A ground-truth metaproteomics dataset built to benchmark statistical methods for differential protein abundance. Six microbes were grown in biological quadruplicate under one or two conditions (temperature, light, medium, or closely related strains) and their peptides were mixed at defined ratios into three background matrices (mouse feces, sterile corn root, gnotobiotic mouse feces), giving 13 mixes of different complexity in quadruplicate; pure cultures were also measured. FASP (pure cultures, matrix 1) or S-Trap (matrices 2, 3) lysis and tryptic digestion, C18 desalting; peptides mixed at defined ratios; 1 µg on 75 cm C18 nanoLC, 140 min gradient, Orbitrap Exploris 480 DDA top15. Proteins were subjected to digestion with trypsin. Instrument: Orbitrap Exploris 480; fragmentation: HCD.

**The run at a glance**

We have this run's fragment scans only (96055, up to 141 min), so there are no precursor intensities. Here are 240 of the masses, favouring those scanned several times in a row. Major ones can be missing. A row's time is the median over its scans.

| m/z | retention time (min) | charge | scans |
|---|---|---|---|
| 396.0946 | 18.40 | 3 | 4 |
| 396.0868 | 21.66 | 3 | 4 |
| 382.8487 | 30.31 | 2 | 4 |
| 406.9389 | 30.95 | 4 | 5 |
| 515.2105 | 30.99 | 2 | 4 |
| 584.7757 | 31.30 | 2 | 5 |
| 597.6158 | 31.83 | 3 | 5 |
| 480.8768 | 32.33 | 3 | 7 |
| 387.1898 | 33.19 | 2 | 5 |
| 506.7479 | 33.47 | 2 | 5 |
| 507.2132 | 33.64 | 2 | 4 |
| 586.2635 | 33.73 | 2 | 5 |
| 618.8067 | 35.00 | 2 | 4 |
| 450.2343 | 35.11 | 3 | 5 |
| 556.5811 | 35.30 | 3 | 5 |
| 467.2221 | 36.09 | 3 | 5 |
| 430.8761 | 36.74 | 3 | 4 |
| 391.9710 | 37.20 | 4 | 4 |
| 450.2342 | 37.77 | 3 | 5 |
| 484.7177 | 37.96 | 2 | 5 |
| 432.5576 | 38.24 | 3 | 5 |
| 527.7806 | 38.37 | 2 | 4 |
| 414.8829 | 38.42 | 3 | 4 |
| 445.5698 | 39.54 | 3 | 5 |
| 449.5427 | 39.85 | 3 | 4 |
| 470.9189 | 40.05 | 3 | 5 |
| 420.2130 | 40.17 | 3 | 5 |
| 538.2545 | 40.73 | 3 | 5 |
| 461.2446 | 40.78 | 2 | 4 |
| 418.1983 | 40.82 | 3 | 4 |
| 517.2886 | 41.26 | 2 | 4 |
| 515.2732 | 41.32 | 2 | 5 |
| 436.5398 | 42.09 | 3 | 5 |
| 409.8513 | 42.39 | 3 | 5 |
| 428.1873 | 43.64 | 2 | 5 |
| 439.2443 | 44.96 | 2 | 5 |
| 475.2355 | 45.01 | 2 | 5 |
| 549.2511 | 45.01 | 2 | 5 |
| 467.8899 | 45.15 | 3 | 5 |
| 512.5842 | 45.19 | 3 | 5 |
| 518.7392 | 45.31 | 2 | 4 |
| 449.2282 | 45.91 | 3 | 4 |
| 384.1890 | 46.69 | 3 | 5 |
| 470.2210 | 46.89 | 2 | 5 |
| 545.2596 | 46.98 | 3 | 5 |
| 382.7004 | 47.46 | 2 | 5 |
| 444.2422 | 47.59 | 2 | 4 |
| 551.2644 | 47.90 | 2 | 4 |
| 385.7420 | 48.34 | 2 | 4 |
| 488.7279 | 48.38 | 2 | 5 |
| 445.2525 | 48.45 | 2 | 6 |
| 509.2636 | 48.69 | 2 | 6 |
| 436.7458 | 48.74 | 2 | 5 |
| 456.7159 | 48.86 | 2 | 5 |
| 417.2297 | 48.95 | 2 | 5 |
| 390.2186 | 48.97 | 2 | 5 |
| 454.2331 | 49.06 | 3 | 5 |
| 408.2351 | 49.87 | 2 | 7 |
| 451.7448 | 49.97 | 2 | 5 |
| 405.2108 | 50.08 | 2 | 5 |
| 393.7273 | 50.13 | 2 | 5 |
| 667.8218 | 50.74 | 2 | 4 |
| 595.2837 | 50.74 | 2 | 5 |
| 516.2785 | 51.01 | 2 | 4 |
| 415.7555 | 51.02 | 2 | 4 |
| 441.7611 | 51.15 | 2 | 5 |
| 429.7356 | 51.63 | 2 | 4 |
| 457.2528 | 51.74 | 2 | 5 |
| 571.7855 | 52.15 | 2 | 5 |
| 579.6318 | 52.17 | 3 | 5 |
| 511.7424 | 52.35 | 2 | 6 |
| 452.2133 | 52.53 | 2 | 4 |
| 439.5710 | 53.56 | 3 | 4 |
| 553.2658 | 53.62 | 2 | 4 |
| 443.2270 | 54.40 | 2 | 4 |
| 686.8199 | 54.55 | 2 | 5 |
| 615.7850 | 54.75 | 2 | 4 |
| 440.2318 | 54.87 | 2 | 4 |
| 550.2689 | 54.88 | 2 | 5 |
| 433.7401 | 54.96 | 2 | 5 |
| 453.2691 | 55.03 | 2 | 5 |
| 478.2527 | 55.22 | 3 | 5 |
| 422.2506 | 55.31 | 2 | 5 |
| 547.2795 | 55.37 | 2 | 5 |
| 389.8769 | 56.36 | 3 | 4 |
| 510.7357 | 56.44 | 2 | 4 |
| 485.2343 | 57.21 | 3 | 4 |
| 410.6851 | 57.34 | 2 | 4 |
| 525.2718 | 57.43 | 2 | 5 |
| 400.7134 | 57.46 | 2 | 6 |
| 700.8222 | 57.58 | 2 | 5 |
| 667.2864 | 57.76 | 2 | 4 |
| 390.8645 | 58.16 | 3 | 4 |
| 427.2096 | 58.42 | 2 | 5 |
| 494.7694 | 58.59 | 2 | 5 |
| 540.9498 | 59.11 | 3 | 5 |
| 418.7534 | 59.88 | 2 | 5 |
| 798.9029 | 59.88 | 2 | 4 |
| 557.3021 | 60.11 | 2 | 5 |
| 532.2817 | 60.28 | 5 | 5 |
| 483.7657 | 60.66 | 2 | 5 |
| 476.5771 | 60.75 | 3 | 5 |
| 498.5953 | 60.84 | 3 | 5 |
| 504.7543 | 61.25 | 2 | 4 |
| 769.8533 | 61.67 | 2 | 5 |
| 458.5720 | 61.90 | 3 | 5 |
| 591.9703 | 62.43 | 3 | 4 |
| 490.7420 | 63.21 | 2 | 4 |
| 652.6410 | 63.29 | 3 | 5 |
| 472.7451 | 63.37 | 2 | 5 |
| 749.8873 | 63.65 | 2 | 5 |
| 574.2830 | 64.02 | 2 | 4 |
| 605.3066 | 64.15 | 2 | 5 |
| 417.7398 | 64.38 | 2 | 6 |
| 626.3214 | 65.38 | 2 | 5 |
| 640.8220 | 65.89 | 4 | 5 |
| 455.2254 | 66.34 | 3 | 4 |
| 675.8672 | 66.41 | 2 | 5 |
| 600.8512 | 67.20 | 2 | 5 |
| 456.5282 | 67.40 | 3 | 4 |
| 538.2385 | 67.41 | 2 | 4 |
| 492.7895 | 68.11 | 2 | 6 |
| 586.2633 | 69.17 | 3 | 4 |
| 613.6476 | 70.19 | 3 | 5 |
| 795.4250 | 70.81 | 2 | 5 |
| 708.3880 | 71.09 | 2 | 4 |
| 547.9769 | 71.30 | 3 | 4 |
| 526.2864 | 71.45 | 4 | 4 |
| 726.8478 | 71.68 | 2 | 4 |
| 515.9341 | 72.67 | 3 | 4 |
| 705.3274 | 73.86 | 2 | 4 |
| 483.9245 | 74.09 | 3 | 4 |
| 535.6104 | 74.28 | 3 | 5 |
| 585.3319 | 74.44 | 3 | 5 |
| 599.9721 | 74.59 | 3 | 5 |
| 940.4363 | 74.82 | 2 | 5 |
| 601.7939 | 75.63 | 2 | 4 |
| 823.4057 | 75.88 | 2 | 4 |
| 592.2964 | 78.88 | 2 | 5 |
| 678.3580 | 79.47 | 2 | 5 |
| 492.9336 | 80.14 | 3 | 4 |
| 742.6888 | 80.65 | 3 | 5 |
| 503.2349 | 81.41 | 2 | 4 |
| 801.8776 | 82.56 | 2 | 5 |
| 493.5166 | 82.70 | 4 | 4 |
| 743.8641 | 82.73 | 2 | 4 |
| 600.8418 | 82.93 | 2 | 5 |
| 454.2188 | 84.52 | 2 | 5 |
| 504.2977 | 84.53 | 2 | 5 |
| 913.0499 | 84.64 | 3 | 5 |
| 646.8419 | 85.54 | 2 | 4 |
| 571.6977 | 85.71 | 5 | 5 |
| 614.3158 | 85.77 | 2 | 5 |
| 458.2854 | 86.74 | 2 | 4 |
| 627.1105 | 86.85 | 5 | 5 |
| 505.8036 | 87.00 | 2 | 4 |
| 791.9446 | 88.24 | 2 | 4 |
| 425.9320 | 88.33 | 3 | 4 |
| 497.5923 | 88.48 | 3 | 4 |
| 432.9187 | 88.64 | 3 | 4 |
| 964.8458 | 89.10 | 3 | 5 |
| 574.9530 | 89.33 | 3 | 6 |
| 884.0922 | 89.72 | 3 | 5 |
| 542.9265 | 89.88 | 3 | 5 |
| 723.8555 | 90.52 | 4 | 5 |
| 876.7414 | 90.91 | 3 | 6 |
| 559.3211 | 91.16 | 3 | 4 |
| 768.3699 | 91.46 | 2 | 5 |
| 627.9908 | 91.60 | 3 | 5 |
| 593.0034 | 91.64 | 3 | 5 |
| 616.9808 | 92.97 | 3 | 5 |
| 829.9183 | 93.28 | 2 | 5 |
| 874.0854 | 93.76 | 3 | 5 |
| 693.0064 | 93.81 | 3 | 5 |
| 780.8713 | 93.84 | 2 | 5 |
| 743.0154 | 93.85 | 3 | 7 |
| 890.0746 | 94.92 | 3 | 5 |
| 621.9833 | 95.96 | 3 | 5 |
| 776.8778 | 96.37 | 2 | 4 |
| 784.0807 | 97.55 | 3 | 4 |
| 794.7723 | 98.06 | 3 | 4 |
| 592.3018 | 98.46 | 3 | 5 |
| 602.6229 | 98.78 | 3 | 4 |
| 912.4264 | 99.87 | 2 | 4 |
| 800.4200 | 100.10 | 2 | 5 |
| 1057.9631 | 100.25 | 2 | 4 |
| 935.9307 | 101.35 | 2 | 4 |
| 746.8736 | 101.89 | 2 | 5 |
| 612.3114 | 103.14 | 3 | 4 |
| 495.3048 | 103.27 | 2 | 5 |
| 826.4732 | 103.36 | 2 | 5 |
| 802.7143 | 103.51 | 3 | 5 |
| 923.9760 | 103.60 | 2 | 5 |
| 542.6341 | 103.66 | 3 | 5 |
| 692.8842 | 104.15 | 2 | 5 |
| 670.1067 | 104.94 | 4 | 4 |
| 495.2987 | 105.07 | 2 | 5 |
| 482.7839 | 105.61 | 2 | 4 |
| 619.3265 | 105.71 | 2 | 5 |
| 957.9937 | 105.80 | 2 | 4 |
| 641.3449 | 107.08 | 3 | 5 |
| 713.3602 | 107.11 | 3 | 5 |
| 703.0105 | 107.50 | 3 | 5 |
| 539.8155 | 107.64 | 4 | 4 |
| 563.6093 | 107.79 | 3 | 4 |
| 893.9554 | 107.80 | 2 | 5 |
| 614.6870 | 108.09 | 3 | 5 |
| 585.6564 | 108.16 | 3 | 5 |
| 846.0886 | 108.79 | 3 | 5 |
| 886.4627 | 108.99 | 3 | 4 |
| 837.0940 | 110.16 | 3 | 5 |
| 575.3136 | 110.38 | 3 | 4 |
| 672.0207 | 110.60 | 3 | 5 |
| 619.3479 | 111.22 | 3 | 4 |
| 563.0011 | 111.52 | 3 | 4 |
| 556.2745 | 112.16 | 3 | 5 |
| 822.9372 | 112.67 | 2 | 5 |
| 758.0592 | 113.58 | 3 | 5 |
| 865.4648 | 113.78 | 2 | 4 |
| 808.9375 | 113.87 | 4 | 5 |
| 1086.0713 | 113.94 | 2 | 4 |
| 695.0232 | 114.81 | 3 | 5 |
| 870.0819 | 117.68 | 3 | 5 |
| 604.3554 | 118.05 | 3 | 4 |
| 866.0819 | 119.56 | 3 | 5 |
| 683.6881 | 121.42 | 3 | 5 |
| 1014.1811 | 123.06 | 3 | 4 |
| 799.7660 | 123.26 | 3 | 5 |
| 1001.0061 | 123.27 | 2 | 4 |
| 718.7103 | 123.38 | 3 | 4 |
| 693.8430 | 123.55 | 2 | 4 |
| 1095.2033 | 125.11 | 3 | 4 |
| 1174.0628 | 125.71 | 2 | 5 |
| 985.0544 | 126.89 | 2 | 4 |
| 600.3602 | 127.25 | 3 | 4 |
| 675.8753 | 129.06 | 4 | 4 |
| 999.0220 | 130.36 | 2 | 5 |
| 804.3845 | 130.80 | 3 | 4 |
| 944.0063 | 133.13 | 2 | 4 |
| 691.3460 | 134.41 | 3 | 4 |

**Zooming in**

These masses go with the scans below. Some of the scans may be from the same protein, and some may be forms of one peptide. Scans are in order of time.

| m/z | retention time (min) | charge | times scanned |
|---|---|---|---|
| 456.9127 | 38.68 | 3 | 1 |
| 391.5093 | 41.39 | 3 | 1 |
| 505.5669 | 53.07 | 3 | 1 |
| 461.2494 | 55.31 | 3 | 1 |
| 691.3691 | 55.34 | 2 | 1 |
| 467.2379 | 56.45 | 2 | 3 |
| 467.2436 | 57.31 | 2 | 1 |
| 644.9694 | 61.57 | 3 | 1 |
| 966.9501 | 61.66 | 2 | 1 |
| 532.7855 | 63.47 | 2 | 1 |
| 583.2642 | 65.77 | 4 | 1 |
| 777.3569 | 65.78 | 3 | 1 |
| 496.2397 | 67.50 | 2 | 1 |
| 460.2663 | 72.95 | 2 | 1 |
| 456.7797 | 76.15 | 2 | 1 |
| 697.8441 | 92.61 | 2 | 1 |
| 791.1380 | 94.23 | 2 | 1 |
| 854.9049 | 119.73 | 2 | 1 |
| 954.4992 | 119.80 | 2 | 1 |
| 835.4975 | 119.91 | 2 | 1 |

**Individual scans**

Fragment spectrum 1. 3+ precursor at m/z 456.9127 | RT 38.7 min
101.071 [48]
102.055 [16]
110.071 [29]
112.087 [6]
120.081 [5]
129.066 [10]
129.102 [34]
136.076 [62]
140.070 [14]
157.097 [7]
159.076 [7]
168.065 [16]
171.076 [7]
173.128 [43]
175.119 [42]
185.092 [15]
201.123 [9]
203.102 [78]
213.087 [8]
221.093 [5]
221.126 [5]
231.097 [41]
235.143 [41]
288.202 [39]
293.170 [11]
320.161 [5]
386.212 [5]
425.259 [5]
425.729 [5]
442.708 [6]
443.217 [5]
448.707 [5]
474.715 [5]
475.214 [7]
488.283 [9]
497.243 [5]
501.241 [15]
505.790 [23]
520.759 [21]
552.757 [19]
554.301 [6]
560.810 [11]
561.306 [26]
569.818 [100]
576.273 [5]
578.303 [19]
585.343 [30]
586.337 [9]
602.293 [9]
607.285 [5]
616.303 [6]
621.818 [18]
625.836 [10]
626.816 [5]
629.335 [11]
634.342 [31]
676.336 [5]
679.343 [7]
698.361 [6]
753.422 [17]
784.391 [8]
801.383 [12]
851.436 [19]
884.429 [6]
Candidates, best first:
- TEQTRPAPAEIR | almost certain
Identified fragments: 569.818: y10^2, 203.102: a2, 101.071: imm. Q, 175.119: y1, 231.097: b2, 288.202: y2, 634.342: y11^2, 561.306: y10-NH3^2, 505.790: y9^2, 753.422: y7, 102.055: imm. E, 560.810: y10-H2O^2, 293.170: y5^2, 488.283: y4, 213.087: b2-H2O, 784.391: b7, 616.303: b5, 112.087: imm. R-NH3, 386.212: internal QTR
Probable second peptide in the scan: VYGVM(+15.99)GDKPNDR, 3+, precursor 456.22. Ions: 320.161: b3, 501.241: y4, 629.335: y5, 801.383: y7

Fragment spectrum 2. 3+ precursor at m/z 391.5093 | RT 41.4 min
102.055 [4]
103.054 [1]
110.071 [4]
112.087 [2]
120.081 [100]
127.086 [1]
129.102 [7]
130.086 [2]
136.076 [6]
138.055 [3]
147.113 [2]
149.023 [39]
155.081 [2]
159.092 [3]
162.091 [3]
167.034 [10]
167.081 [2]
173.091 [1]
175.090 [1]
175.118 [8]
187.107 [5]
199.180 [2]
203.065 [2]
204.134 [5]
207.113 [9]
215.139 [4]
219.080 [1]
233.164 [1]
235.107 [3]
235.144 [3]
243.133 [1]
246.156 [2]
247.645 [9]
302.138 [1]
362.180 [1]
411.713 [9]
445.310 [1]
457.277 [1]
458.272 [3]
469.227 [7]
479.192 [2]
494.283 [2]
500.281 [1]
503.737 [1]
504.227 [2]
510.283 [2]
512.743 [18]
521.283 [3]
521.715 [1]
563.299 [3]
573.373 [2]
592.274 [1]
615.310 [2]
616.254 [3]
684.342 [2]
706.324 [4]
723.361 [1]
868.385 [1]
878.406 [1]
Candidates, best first:
- IEAGWHC(+57.02)DGK | highly likely
Identified fragments: 129.102: y1-H2O, 187.107: y2-NH3, 204.134: y2, 215.139: a2, 110.071: imm. H, 102.055: imm. E, 159.092: imm. W, 616.254: y5, 479.192: y4, 147.113: y1, 130.086: y1-NH3, 243.133: b2, 302.138: y3-NH3

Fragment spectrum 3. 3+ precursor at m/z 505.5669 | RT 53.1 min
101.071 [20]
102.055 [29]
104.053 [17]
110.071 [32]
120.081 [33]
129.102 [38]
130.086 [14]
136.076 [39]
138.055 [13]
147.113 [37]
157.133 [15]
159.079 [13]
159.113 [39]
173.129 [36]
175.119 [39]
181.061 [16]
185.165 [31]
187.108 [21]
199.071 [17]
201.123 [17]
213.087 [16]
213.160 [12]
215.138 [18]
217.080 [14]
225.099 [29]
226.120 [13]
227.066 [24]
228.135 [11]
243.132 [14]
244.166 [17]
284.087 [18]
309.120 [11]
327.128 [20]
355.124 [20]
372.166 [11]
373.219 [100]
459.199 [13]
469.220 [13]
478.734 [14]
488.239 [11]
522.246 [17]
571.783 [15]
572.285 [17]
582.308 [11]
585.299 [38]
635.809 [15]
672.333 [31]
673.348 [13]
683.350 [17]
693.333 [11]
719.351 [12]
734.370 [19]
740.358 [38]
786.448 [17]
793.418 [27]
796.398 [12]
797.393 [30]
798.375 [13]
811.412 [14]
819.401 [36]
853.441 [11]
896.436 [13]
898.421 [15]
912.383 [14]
Candidates, best first:
- EDGAVSHFSPDPTR | almost certain
Identified fragments: 373.219: y3, 175.119: y1, 585.299: y5, 819.401: y7, 120.081: imm. F, 110.071: imm. H, 672.333: y6, 102.055: a1, 227.066: b2-H2O, 355.124: b4-H2O, 284.087: b3-H2O, 522.246: y9^2, 572.285: y10^2+i, 571.783: y10^2, 635.809: y12^2, 217.080: a2, 912.383: b9-H2O, 478.734: y8^2, 459.199: internal SHFS, 469.220: internal HFSP, 693.333: y13^2, 228.135: internal GAV, 488.239: y4, 372.166: internal SHF

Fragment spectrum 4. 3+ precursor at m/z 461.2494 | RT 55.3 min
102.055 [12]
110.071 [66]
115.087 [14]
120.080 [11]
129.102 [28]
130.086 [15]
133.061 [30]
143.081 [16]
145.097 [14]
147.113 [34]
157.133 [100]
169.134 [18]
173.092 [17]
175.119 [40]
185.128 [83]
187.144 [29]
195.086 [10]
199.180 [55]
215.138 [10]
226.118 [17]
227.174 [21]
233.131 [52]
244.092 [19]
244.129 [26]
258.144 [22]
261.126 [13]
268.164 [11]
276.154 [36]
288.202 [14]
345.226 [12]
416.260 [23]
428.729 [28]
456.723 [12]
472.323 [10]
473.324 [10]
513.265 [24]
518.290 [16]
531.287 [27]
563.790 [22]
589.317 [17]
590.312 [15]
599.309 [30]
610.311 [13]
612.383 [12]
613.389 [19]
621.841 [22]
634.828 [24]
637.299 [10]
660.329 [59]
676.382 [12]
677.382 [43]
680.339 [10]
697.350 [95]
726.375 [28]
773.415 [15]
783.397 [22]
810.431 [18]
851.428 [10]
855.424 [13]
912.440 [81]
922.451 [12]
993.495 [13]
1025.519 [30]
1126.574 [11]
Candidates, best first:
- IAATLGEHALEEK | almost certain
Identified fragments: 157.133: a2, 185.128: b2, 912.440: y8, 110.071: imm. H, 276.154: y2, 147.113: y1, 1025.519: y9, 599.309: y11^2, 187.144: internal TL-CO, 726.375: y6, 129.102: y1-H2O, 244.129: internal AAT, 513.265: y9^2, 634.828: y12^2, 258.144: y2-H2O, 563.790: y10^2, 226.118: internal AAT-H2O, 173.092: internal AT, 589.317: y5, 143.081: internal AA, 130.086: y1-NH3, 115.087: internal AA-CO, 145.097: internal AT-CO, 855.424: y7, 102.055: imm. E, 456.723: y8^2, 1126.574: y10, 215.138: internal TL

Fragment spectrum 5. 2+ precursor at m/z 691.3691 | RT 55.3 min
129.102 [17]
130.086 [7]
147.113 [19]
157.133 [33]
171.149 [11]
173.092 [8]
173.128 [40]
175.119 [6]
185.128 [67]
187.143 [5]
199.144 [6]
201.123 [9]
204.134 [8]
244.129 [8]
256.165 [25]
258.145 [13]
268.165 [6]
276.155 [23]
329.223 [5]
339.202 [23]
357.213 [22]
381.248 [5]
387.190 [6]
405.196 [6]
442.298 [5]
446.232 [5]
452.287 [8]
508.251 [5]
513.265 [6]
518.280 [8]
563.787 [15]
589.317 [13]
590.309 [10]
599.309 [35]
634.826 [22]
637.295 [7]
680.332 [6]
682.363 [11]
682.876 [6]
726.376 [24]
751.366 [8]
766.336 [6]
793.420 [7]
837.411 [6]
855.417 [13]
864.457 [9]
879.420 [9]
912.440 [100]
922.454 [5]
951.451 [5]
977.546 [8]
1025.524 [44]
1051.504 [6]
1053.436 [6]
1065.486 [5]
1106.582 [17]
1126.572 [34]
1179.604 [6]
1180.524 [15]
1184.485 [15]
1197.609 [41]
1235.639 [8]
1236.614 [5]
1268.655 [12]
Same neutral mass as scan 4, in a different charge state and at about the same time. Shared peaks include that scan's y7, y8, y9, y9^2, y10, y10^2, y11^2 and y12^2.
Candidates, best first:
- IAATLGEHALEEK | almost certain
Identified fragments: 912.440: y8, 185.128: b2, 1025.524: y9, 1197.609: y11, 599.309: y11^2, 1126.572: y10, 157.133: a2, 256.165: b3, 726.376: y6, 339.202: b4-H2O, 276.155: y2, 634.826: y12^2, 357.213: b4, 147.113: y1, 129.102: y1-H2O, 1106.582: b11, 563.787: y10^2, 855.417: y7, 258.145: y2-H2O, 589.317: y5, 1268.655: y12, 682.363: p-H2O^2, 590.309: y11-H2O^2, 864.457: b9, 244.129: internal AAT, 977.546: b10, 518.280: y4, 452.287: b5-H2O, 173.092: internal AT, 793.420: b8, 130.086: y1-NH3, 513.265: y9^2, 387.190: y3-H2O, 837.411: y7-H2O, 1179.604: y11-H2O, 405.196: y3

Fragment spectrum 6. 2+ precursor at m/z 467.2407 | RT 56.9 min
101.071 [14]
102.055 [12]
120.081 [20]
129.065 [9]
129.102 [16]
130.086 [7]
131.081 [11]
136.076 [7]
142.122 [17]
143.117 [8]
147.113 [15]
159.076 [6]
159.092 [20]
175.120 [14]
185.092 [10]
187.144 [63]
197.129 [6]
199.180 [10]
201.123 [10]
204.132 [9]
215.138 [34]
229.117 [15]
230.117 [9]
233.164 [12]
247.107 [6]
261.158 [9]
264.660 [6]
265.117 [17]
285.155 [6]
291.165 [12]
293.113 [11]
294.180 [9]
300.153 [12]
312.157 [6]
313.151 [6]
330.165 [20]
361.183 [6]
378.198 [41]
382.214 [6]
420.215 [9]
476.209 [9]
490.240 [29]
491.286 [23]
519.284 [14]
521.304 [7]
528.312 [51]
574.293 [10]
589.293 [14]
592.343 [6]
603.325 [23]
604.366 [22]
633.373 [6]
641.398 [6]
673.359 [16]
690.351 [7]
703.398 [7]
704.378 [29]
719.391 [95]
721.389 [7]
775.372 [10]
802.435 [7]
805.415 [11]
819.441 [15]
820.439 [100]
Candidates, best first:
- GATTIWER | almost certain
Identified fragments: 490.240: y3, 704.378: y5, 603.325: y4, 159.092: imm. W, 101.071: a2, 175.120: y1, 102.055: imm. E, 805.415: y6, 129.065: b2, 230.117: b3, 313.151: b4-H2O
Probable second peptide in the scan: ITDLISSGK, 2+, precursor 467.26. Ions: 147.113: y1, 204.132: y2, 215.138: b2, 291.165: y3, 330.165: b3, 378.198: y4, 491.286: y5, 604.366: y6, 719.391: y7, 820.439: y8

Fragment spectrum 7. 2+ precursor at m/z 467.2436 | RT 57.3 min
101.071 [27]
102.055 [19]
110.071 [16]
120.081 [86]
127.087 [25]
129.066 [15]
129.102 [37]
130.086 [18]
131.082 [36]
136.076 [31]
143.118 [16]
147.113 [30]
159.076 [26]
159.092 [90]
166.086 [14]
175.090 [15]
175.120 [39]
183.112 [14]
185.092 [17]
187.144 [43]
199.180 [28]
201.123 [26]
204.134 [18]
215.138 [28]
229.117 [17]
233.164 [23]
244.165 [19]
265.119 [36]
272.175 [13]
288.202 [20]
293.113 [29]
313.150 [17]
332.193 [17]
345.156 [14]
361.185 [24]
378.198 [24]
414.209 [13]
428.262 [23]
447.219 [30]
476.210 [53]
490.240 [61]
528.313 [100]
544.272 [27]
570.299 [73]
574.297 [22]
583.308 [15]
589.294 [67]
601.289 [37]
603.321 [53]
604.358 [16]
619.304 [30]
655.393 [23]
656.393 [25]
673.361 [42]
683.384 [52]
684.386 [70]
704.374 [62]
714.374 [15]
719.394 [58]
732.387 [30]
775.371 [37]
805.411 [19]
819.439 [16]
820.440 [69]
Same precursor as scan 6 and at about the same time. Shared peaks include scan 6's b2, y1, y3, y4, y5 and y6.
Candidates, best first:
- GATTIWER | almost certain
Identified fragments: 159.092: imm. W, 704.374: y5, 490.240: y3, 603.321: y4, 175.120: y1, 101.071: a2, 805.411: y6, 102.055: imm. E, 313.150: b4-H2O, 129.066: b2

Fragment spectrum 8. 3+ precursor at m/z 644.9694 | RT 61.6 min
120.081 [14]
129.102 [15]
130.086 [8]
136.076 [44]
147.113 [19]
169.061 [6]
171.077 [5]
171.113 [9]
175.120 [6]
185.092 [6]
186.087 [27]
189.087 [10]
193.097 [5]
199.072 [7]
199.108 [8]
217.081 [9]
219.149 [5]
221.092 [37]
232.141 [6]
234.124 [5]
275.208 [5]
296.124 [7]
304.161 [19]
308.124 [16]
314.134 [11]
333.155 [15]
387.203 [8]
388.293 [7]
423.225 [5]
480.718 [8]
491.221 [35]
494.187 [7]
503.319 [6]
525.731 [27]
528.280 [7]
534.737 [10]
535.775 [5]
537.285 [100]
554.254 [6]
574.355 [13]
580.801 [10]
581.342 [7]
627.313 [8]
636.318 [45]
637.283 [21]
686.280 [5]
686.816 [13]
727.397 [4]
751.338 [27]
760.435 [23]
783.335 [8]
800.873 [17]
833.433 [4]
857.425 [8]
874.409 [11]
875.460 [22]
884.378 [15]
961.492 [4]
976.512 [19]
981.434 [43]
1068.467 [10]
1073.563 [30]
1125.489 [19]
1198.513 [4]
Candidates, best first:
- ANFVEVPTDC(+57.02)PQRDER | almost certain
Identified fragments: 186.087: b2, 751.338: y12^2, 637.283: y10^2, 304.161: y2, 800.873: y13^2, 333.155: b3, 120.081: imm. F, 686.816: y11^2, 874.409: y14^2, 480.718: y7^2, 175.120: y1, 169.061: b2-NH3
Probable second peptide in the scan: ESPTDWADLKK, 2+, precursor 645.32. Ions: 147.113: y1, 217.081: b2, 275.208: y2, 314.134: b3, 388.293: y3, 503.319: y4, 574.355: y5, 760.435: y6, 875.460: y7, 976.512: y8, 1073.563: y9

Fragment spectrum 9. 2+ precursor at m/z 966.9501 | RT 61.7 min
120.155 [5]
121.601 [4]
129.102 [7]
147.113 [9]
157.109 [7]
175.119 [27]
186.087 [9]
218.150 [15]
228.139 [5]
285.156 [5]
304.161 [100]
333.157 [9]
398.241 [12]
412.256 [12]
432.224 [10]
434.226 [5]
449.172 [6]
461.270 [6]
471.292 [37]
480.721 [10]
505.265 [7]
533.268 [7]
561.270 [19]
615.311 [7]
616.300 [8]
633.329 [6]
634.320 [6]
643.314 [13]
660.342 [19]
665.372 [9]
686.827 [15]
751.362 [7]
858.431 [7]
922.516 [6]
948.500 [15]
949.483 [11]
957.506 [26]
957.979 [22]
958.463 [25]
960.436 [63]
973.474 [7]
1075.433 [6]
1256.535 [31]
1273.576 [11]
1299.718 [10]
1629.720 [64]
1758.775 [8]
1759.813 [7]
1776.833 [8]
The same neutral mass as scan 8, in a different charge state and at about the same time. Recurring here: scan 8's b2, b3, y1, y2 and y11^2.
Candidates, best first:
- ANFVEVPTDC(+57.02)PQRDER | almost certain
Identified fragments: 304.161: y2, 1629.720: b14, 960.436: y7, 1256.535: y10-NH3, 175.119: y1, 561.270: b5, 660.342: b6, 686.827: y11^2, 643.314: b6-NH3, 1273.576: y10, 432.224: b4, 186.087: b2, 333.157: b3, 1758.775: b15, 858.431: b8, 973.474: b9, 157.109: y1-H2O

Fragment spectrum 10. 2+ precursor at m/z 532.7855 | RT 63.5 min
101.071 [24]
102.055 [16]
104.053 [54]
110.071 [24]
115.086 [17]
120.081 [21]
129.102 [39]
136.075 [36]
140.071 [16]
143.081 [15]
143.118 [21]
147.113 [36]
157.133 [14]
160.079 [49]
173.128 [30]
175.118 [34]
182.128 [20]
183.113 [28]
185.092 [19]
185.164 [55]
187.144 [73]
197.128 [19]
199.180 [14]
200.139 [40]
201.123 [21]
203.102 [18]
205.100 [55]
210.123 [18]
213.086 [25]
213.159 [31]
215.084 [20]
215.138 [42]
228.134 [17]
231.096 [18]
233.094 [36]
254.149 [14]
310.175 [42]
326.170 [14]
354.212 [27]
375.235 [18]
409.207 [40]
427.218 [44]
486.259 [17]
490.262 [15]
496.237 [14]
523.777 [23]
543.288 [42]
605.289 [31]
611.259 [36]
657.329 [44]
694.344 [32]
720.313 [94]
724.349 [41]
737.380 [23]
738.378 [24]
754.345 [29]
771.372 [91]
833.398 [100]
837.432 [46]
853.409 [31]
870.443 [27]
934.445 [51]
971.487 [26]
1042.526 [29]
Candidates, best first:
- QVIIDADYK | highly likely
Identified fragments: 837.432: y7, 310.175: y2, 724.349: y6, 200.139: a2, 129.102: y1-H2O, 611.259: y5, 147.113: y1, 136.075: imm. Y, 101.071: a1, 523.777: p-H2O^2, 737.380: b7-H2O, 210.123: b2-H2O, 228.134: b2, 496.237: y4
Probable second peptide in the scan: MTIDDDLSR, 2+, precursor 533.25. Ions: 175.118: y1, 233.094: b2, 375.235: y3, 490.262: y4, 605.289: y5, 720.313: y6, 833.398: y7, 934.445: y8

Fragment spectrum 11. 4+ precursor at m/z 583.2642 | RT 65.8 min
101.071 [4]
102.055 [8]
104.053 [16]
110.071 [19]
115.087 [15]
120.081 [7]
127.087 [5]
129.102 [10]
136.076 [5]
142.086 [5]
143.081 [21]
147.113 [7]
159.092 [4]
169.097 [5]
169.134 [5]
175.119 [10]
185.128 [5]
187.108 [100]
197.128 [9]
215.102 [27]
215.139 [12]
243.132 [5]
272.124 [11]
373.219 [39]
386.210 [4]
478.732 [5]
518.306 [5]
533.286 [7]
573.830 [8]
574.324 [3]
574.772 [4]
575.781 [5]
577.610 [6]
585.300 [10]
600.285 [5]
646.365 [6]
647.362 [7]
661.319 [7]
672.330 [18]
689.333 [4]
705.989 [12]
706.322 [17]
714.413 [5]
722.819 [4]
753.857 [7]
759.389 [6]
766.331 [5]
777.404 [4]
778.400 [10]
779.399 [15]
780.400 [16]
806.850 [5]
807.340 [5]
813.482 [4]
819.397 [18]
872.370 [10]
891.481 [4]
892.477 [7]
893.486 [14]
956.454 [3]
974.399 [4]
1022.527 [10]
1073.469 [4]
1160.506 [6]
Relative to scan 3, this peptide measures about 815.35 Da heavier. Recurring here: that scan's y1, y3, y5, y6, y7 and y8^2.
Candidates, best first:
- DVMADQREDGAVSHFSPDPTR | highly likely
Identified fragments: 187.108: a2, 373.219: y3, 215.102: b2, 110.071: imm. H, 672.330: y6, 819.397: y7, 706.322: y19^3+i, 104.053: imm. M, 705.989: y19^3, 175.119: y1, 585.300: y5, 102.055: imm. E, 120.081: imm. F, 478.732: y8^2, 600.285: y16^3, 101.071: imm. Q, 956.454: y8

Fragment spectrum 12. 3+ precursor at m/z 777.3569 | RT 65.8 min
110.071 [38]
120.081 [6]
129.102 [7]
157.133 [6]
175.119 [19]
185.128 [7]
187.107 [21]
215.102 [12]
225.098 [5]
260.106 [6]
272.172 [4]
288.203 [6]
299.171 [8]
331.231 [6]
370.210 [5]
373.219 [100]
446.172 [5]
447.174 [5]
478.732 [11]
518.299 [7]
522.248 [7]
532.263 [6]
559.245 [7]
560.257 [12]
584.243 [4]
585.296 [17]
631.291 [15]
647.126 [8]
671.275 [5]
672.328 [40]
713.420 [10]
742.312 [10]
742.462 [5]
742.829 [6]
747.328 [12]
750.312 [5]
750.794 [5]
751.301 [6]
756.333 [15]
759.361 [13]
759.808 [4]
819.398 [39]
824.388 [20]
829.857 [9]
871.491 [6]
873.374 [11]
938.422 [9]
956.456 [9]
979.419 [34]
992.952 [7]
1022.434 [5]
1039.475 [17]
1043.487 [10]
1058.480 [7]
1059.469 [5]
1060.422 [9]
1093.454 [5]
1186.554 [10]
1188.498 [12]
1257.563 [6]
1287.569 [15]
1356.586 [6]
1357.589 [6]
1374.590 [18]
The same neutral mass as scan 11, at another charge and at about the same time. The peaks in common include scan 11's b2, y1, y3, y5, y6, y7, y8 and y8^2.
Candidates, best first:
- DVMADQREDGAVSHFSPDPTR | almost certain
Identified fragments: 373.219: y3, 672.328: y6, 819.398: y7, 110.071: imm. H, 979.419: b18^2, 187.107: a2, 175.119: y1, 1374.590: b13, 585.296: y5, 1287.569: b12, 756.333: b14^2, 1188.498: b11, 215.102: b2, 747.328: b14-H2O^2, 873.374: b16^2, 478.732: y8^2, 1043.487: y9, 829.857: b15^2, 956.456: y8, 1060.422: b9, 992.952: y18^2, 1058.480: y19^2, 522.248: y9^2, 1357.589: b13-H2O+i, 1356.586: b13-H2O, 120.081: imm. F, 225.098: internal SH, 446.172: internal MADQ

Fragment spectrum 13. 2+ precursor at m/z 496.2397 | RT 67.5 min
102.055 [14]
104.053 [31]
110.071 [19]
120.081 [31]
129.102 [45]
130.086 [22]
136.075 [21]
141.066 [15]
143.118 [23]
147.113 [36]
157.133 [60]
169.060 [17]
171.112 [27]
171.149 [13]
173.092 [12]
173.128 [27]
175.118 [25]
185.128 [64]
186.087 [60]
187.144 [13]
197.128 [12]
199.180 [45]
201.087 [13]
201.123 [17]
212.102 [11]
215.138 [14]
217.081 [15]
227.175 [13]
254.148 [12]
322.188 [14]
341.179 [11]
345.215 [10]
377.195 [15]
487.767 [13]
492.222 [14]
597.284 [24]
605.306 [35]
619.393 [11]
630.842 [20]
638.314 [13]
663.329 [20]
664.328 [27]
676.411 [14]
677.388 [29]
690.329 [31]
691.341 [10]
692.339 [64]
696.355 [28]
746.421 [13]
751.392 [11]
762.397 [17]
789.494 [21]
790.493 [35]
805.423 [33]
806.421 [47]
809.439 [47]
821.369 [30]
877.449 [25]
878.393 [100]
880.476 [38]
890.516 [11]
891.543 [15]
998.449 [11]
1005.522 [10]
Candidates, best first:
- LGMDDLAEK | almost certain
Identified fragments: 878.393: y8, 129.102: y1-H2O, 147.113: y1, 690.329: y6, 104.053: imm. M, 821.369: y7, 171.112: b2, 143.118: a2, 130.086: y1-NH3, 102.055: imm. E
Probable second peptide in the scan: ANLSLDAMR, 2+, precursor 495.75. Ions: 175.118: y1, 186.087: b2, 377.195: y3, 492.222: y4, 605.306: y5, 692.339: y6, 805.423: y7

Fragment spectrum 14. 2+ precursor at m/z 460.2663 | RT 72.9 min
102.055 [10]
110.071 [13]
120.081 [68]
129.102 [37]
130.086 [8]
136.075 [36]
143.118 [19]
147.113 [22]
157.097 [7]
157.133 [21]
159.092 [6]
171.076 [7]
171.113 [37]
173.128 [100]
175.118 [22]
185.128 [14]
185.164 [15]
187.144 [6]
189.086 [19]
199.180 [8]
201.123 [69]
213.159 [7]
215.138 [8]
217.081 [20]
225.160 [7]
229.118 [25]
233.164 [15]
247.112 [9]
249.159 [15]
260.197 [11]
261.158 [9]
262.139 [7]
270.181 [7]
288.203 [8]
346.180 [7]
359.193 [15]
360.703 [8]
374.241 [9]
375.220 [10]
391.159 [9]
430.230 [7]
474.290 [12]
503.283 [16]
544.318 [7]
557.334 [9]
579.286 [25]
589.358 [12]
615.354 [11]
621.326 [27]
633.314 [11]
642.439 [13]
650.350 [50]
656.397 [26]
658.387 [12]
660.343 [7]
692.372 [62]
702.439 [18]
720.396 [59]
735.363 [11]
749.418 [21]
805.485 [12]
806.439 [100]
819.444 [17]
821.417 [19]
Candidates, best first:
- IGVFENIK | almost certain
Identified fragments: 806.439: y7, 120.081: imm. F, 650.350: y5, 129.102: y1-H2O, 171.113: b2, 147.113: y1, 749.418: y6, 143.118: a2, 503.283: y4, 260.197: y2, 102.055: imm. E, 391.159: internal FEN, 374.241: y3, 130.086: y1-NH3, 660.343: b6, 270.181: b3

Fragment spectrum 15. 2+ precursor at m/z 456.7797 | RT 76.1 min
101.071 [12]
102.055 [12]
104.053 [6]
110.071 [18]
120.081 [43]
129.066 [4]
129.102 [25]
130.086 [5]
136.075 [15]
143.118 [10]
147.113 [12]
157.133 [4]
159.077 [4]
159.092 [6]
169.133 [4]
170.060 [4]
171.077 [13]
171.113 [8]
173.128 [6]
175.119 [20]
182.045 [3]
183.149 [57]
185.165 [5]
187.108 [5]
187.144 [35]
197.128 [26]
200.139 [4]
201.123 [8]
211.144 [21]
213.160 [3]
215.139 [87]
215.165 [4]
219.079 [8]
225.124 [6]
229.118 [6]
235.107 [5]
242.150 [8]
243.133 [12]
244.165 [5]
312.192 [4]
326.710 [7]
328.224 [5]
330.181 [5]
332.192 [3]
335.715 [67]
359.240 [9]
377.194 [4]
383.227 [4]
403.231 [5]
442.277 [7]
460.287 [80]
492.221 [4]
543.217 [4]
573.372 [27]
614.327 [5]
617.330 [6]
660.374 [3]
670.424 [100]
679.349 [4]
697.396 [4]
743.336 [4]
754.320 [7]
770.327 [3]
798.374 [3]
Candidates, best first:
- ELPITAIR | highly likely
Identified fragments: 670.424: y6, 215.139: a2, 460.287: y4, 335.715: y6^2, 183.149: internal LP-CO, 573.372: y5, 211.144: internal LP, 175.119: y1, 102.055: a1, 243.133: b2, 359.240: y3, 326.710: y6-H2O^2, 442.277: y4-H2O, 225.124: b2-H2O, 383.227: internal PITA, 312.192: a3

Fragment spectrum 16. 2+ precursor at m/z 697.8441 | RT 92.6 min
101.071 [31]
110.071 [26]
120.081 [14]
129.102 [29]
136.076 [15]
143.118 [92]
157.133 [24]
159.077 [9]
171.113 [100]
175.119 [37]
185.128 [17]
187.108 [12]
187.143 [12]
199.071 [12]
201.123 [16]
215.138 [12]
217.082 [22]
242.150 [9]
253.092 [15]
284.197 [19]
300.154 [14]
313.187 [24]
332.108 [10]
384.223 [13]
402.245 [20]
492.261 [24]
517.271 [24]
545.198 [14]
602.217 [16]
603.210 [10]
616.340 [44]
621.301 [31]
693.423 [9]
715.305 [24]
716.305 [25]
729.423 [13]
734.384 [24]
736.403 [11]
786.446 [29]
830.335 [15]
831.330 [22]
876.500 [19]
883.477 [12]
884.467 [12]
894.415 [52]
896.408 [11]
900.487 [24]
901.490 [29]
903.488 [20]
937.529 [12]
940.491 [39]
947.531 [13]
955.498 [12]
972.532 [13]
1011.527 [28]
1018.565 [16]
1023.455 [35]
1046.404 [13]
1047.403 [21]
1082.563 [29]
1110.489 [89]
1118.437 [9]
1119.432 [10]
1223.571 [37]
Candidates, best first:
- AVLSEC(+57.02)LESMVR picked at isotope +1 | almost certain
Identified fragments: 171.113: b2, 143.118: a2, 1110.489: y9, 894.415: y7, 1223.571: y10, 175.119: y1, 1023.455: y8, 621.301: y5, 734.384: y6, 492.261: y4, 284.197: b3

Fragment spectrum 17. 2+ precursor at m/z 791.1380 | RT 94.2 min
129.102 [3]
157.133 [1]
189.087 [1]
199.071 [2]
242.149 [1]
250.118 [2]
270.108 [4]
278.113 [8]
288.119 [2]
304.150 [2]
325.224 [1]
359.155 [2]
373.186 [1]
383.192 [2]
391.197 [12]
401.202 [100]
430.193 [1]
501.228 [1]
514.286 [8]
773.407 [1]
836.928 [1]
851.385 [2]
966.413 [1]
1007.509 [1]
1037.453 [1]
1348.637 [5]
Candidates, best first: unidentified

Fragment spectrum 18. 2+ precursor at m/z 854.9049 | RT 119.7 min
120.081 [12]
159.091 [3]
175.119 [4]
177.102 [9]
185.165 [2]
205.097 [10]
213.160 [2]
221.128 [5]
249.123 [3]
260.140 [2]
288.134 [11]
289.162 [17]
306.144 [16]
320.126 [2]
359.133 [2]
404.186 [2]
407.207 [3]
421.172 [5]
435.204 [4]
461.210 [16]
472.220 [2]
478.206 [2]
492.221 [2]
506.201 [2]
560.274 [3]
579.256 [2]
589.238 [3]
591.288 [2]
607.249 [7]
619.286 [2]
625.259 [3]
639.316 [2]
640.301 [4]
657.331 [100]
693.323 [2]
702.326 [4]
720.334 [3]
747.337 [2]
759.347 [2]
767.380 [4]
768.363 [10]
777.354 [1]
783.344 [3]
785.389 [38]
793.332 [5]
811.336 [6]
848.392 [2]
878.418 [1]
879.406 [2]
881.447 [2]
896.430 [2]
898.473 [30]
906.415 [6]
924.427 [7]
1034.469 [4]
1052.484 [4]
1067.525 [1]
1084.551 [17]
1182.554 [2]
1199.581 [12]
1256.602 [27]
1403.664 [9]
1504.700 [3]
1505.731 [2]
Candidates, best first:
- GFTFGDWLQPVGDNR | almost certain
Identified fragments: 657.331: y6, 785.389: y7, 898.473: y8, 1256.602: y11, 1084.551: y9, 289.162: y2, 306.144: b3, 461.210: y4, 120.081: imm. F, 1199.581: y10, 288.134: b3-H2O, 768.363: y7-NH3, 205.097: b2, 1403.664: y12, 177.102: a2, 607.249: b6-H2O, 924.427: b8, 811.336: b7, 906.415: b8-H2O, 221.128: internal FT-CO, 793.332: b7-H2O, 421.172: internal TFGD, 767.380: y7-H2O, 1034.469: b9-H2O, 1052.484: b9, 175.119: y1, 640.301: y6-NH3, 435.204: b4-H2O, 159.091: imm. W, 249.123: internal FT, 560.274: y5, 783.344: a7, 625.259: b6, 1504.700: y13, 472.220: internal GDWL, 359.133: internal GDW, 404.186: y3, 506.201: internal FGDW, 320.126: internal FGD, 896.430: a8, 492.221: b5-H2O, 693.323: y12-H2O^2, 1182.554: y10-NH3, 639.316: y6-H2O, 591.288: y10-H2O^2, 881.447: y8-NH3, 1067.525: y9-NH3

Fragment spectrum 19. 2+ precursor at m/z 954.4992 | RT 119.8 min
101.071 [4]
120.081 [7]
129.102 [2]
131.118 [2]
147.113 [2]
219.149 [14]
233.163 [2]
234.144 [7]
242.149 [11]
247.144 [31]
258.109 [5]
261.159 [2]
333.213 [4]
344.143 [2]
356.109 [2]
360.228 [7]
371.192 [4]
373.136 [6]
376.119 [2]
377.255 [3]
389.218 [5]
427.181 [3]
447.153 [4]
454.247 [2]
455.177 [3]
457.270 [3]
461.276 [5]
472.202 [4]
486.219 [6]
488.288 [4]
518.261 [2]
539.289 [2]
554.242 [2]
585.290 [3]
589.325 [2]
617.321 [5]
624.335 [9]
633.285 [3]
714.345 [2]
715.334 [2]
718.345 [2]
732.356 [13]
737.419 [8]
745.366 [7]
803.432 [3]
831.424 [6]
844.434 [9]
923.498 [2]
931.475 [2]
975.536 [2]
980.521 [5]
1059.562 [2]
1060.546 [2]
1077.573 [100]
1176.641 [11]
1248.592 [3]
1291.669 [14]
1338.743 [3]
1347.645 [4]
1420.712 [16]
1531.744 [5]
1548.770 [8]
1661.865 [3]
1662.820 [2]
Candidates, best first:
- VFLQEDVPGWLYQVSK | almost certain
Identified fragments: 1077.573: y9, 247.144: b2, 1420.712: y12, 219.149: a2, 1291.669: y11, 732.356: b6, 242.149: internal LQ, 1176.641: y10, 624.335: y5, 737.419: y6, 1548.770: y13, 234.144: y2, 360.228: b3, 120.081: imm. F, 745.366: internal PGWLYQ, 373.136: internal QED, 486.219: internal LQED, 831.424: b7, 461.276: y4, 1531.744: y13-NH3, 980.521: y8, 389.218: internal FLQ, 258.109: internal QE, 333.213: y3, 472.202: internal QEDV, 488.288: b4, 371.192: internal LQE, 101.071: imm. Q, 1661.865: y14, 803.432: a7, 147.113: y1, 539.289: y9^2, 518.261: internal FLQE, 233.163: internal FL-CO, 715.334: b6-NH3, 923.498: y7, 714.345: b6-H2O, 1059.562: y9-H2O, 1060.546: y9-NH3, 129.102: y1-H2O, 344.143: internal EDV, 261.159: internal FL, 454.247: internal PGWL

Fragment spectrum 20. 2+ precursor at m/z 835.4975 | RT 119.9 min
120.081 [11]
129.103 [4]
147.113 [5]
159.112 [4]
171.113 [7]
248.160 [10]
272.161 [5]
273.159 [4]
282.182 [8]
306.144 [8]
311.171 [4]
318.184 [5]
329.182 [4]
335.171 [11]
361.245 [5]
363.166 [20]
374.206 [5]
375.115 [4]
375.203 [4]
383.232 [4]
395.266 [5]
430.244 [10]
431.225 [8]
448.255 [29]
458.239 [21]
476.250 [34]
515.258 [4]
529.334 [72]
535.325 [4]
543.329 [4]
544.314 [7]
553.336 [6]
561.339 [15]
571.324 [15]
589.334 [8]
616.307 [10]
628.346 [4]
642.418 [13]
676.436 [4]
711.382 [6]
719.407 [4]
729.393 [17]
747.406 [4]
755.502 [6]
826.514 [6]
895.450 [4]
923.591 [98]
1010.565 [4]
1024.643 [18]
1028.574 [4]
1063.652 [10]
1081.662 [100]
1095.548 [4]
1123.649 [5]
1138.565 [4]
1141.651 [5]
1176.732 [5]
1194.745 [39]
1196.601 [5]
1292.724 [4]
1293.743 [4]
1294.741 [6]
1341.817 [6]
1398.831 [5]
Candidates, best first:
- IGTGFIGTPALLPALTK | almost certain
Identified fragments: 1081.662: y11, 923.591: y9, 529.334: y5, 1194.745: y12, 476.250: b5, 448.255: a5, 458.239: b5-H2O, 363.166: internal GTGF, 1024.643: y10, 729.393: b8-H2O, 571.324: b6-H2O, 561.339: a6, 642.418: y6, 120.081: imm. F, 1063.652: y11-H2O, 248.160: y2, 306.144: internal TGF, 282.182: internal PAL, 589.334: b6, 171.113: b2, 755.502: y7, 1341.817: y13, 1398.831: y14, 1123.649: b12-H2O, 1141.651: b12, 272.161: b3, 1176.732: y12-H2O, 147.113: y1, 395.266: internal PALL, 361.245: y3, 628.346: b7-H2O, 1010.565: b11-H2O, 329.182: b4, 747.406: b8, 311.171: b4-H2O, 129.103: y1-H2O, 1028.574: b11, 719.407: a8, 375.203: internal GFIG

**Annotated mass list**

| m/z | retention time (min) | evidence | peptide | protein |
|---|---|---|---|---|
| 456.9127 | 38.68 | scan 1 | TEQTRPAPAEIR | hmuS |
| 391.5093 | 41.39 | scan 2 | IEAGWHC(+57.02)DGK | alpha-L-rhamnosidase (Q1M7P3) |
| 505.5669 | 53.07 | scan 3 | EDGAVSHFSPDPTR | alpha-L-rhamnosidase (Q1M7P3) |
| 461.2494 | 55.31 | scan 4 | IAATLGEHALEEK | alpha-L-rhamnosidase (Q1M7P3) |
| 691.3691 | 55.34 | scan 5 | IAATLGEHALEEK | alpha-L-rhamnosidase (Q1M7P3) |
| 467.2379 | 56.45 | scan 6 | GATTIWER | alpha-L-rhamnosidase (Q1M7P3) |
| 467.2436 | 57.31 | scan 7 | GATTIWER | alpha-L-rhamnosidase (Q1M7P3) |
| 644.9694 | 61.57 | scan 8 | ANFVEVPTDC(+57.02)PQRDER | alpha-L-rhamnosidase (Q1M7P3) |
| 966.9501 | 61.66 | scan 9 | ANFVEVPTDC(+57.02)PQRDER | alpha-L-rhamnosidase (Q1M7P3) |
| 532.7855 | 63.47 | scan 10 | QVIIDADYK | alpha-L-rhamnosidase (Q1M7P3) |
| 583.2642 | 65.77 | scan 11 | DVMADQREDGAVSHFSPDPTR | alpha-L-rhamnosidase (Q1M7P3) |
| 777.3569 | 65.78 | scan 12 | DVMADQREDGAVSHFSPDPTR | alpha-L-rhamnosidase (Q1M7P3) |
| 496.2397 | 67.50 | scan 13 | LGMDDLAEK | alpha-L-rhamnosidase (Q1M7P3) |
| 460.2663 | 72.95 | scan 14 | IGVFENIK | hmuS |
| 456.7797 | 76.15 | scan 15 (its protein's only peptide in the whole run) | ELPITAIR | NmrA-like domain-containing protein (Q1MF42) (rests on one peptide) |
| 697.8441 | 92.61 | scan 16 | AVLSEC(+57.02)LESMVR picked at isotope +1 | alpha-L-rhamnosidase (Q1M7P3) |
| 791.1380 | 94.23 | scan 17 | not assigned | - |
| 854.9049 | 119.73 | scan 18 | GFTFGDWLQPVGDNR | alpha-L-rhamnosidase (Q1M7P3) |
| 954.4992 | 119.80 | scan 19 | VFLQEDVPGWLYQVSK | alpha-L-rhamnosidase (Q1M7P3) |
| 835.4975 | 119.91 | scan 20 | IGTGFIGTPALLPALTK | alpha-L-rhamnosidase (Q1M7P3) |

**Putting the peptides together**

- Scans 1 and 14: 2 peptides of Haem iron transport component (hmuS, Q1MCZ4, Rhizobium johnstonii). These scans cover residues 2-13 and 81-88 of its 349 residues.
- Scans 2, 3, 4, 5, 6, 7, 8, 9, 10, 11, 12, 13, 16, 18, 19 and 20: 12 peptides of alpha-L-rhamnosidase (pRL100260, Q1M7P3, Rhizobium johnstonii). These scans cover residues 341-356, 386-406, 440-451, 475-489, 515-527, 581-639 and 712-721 of its 773 residues.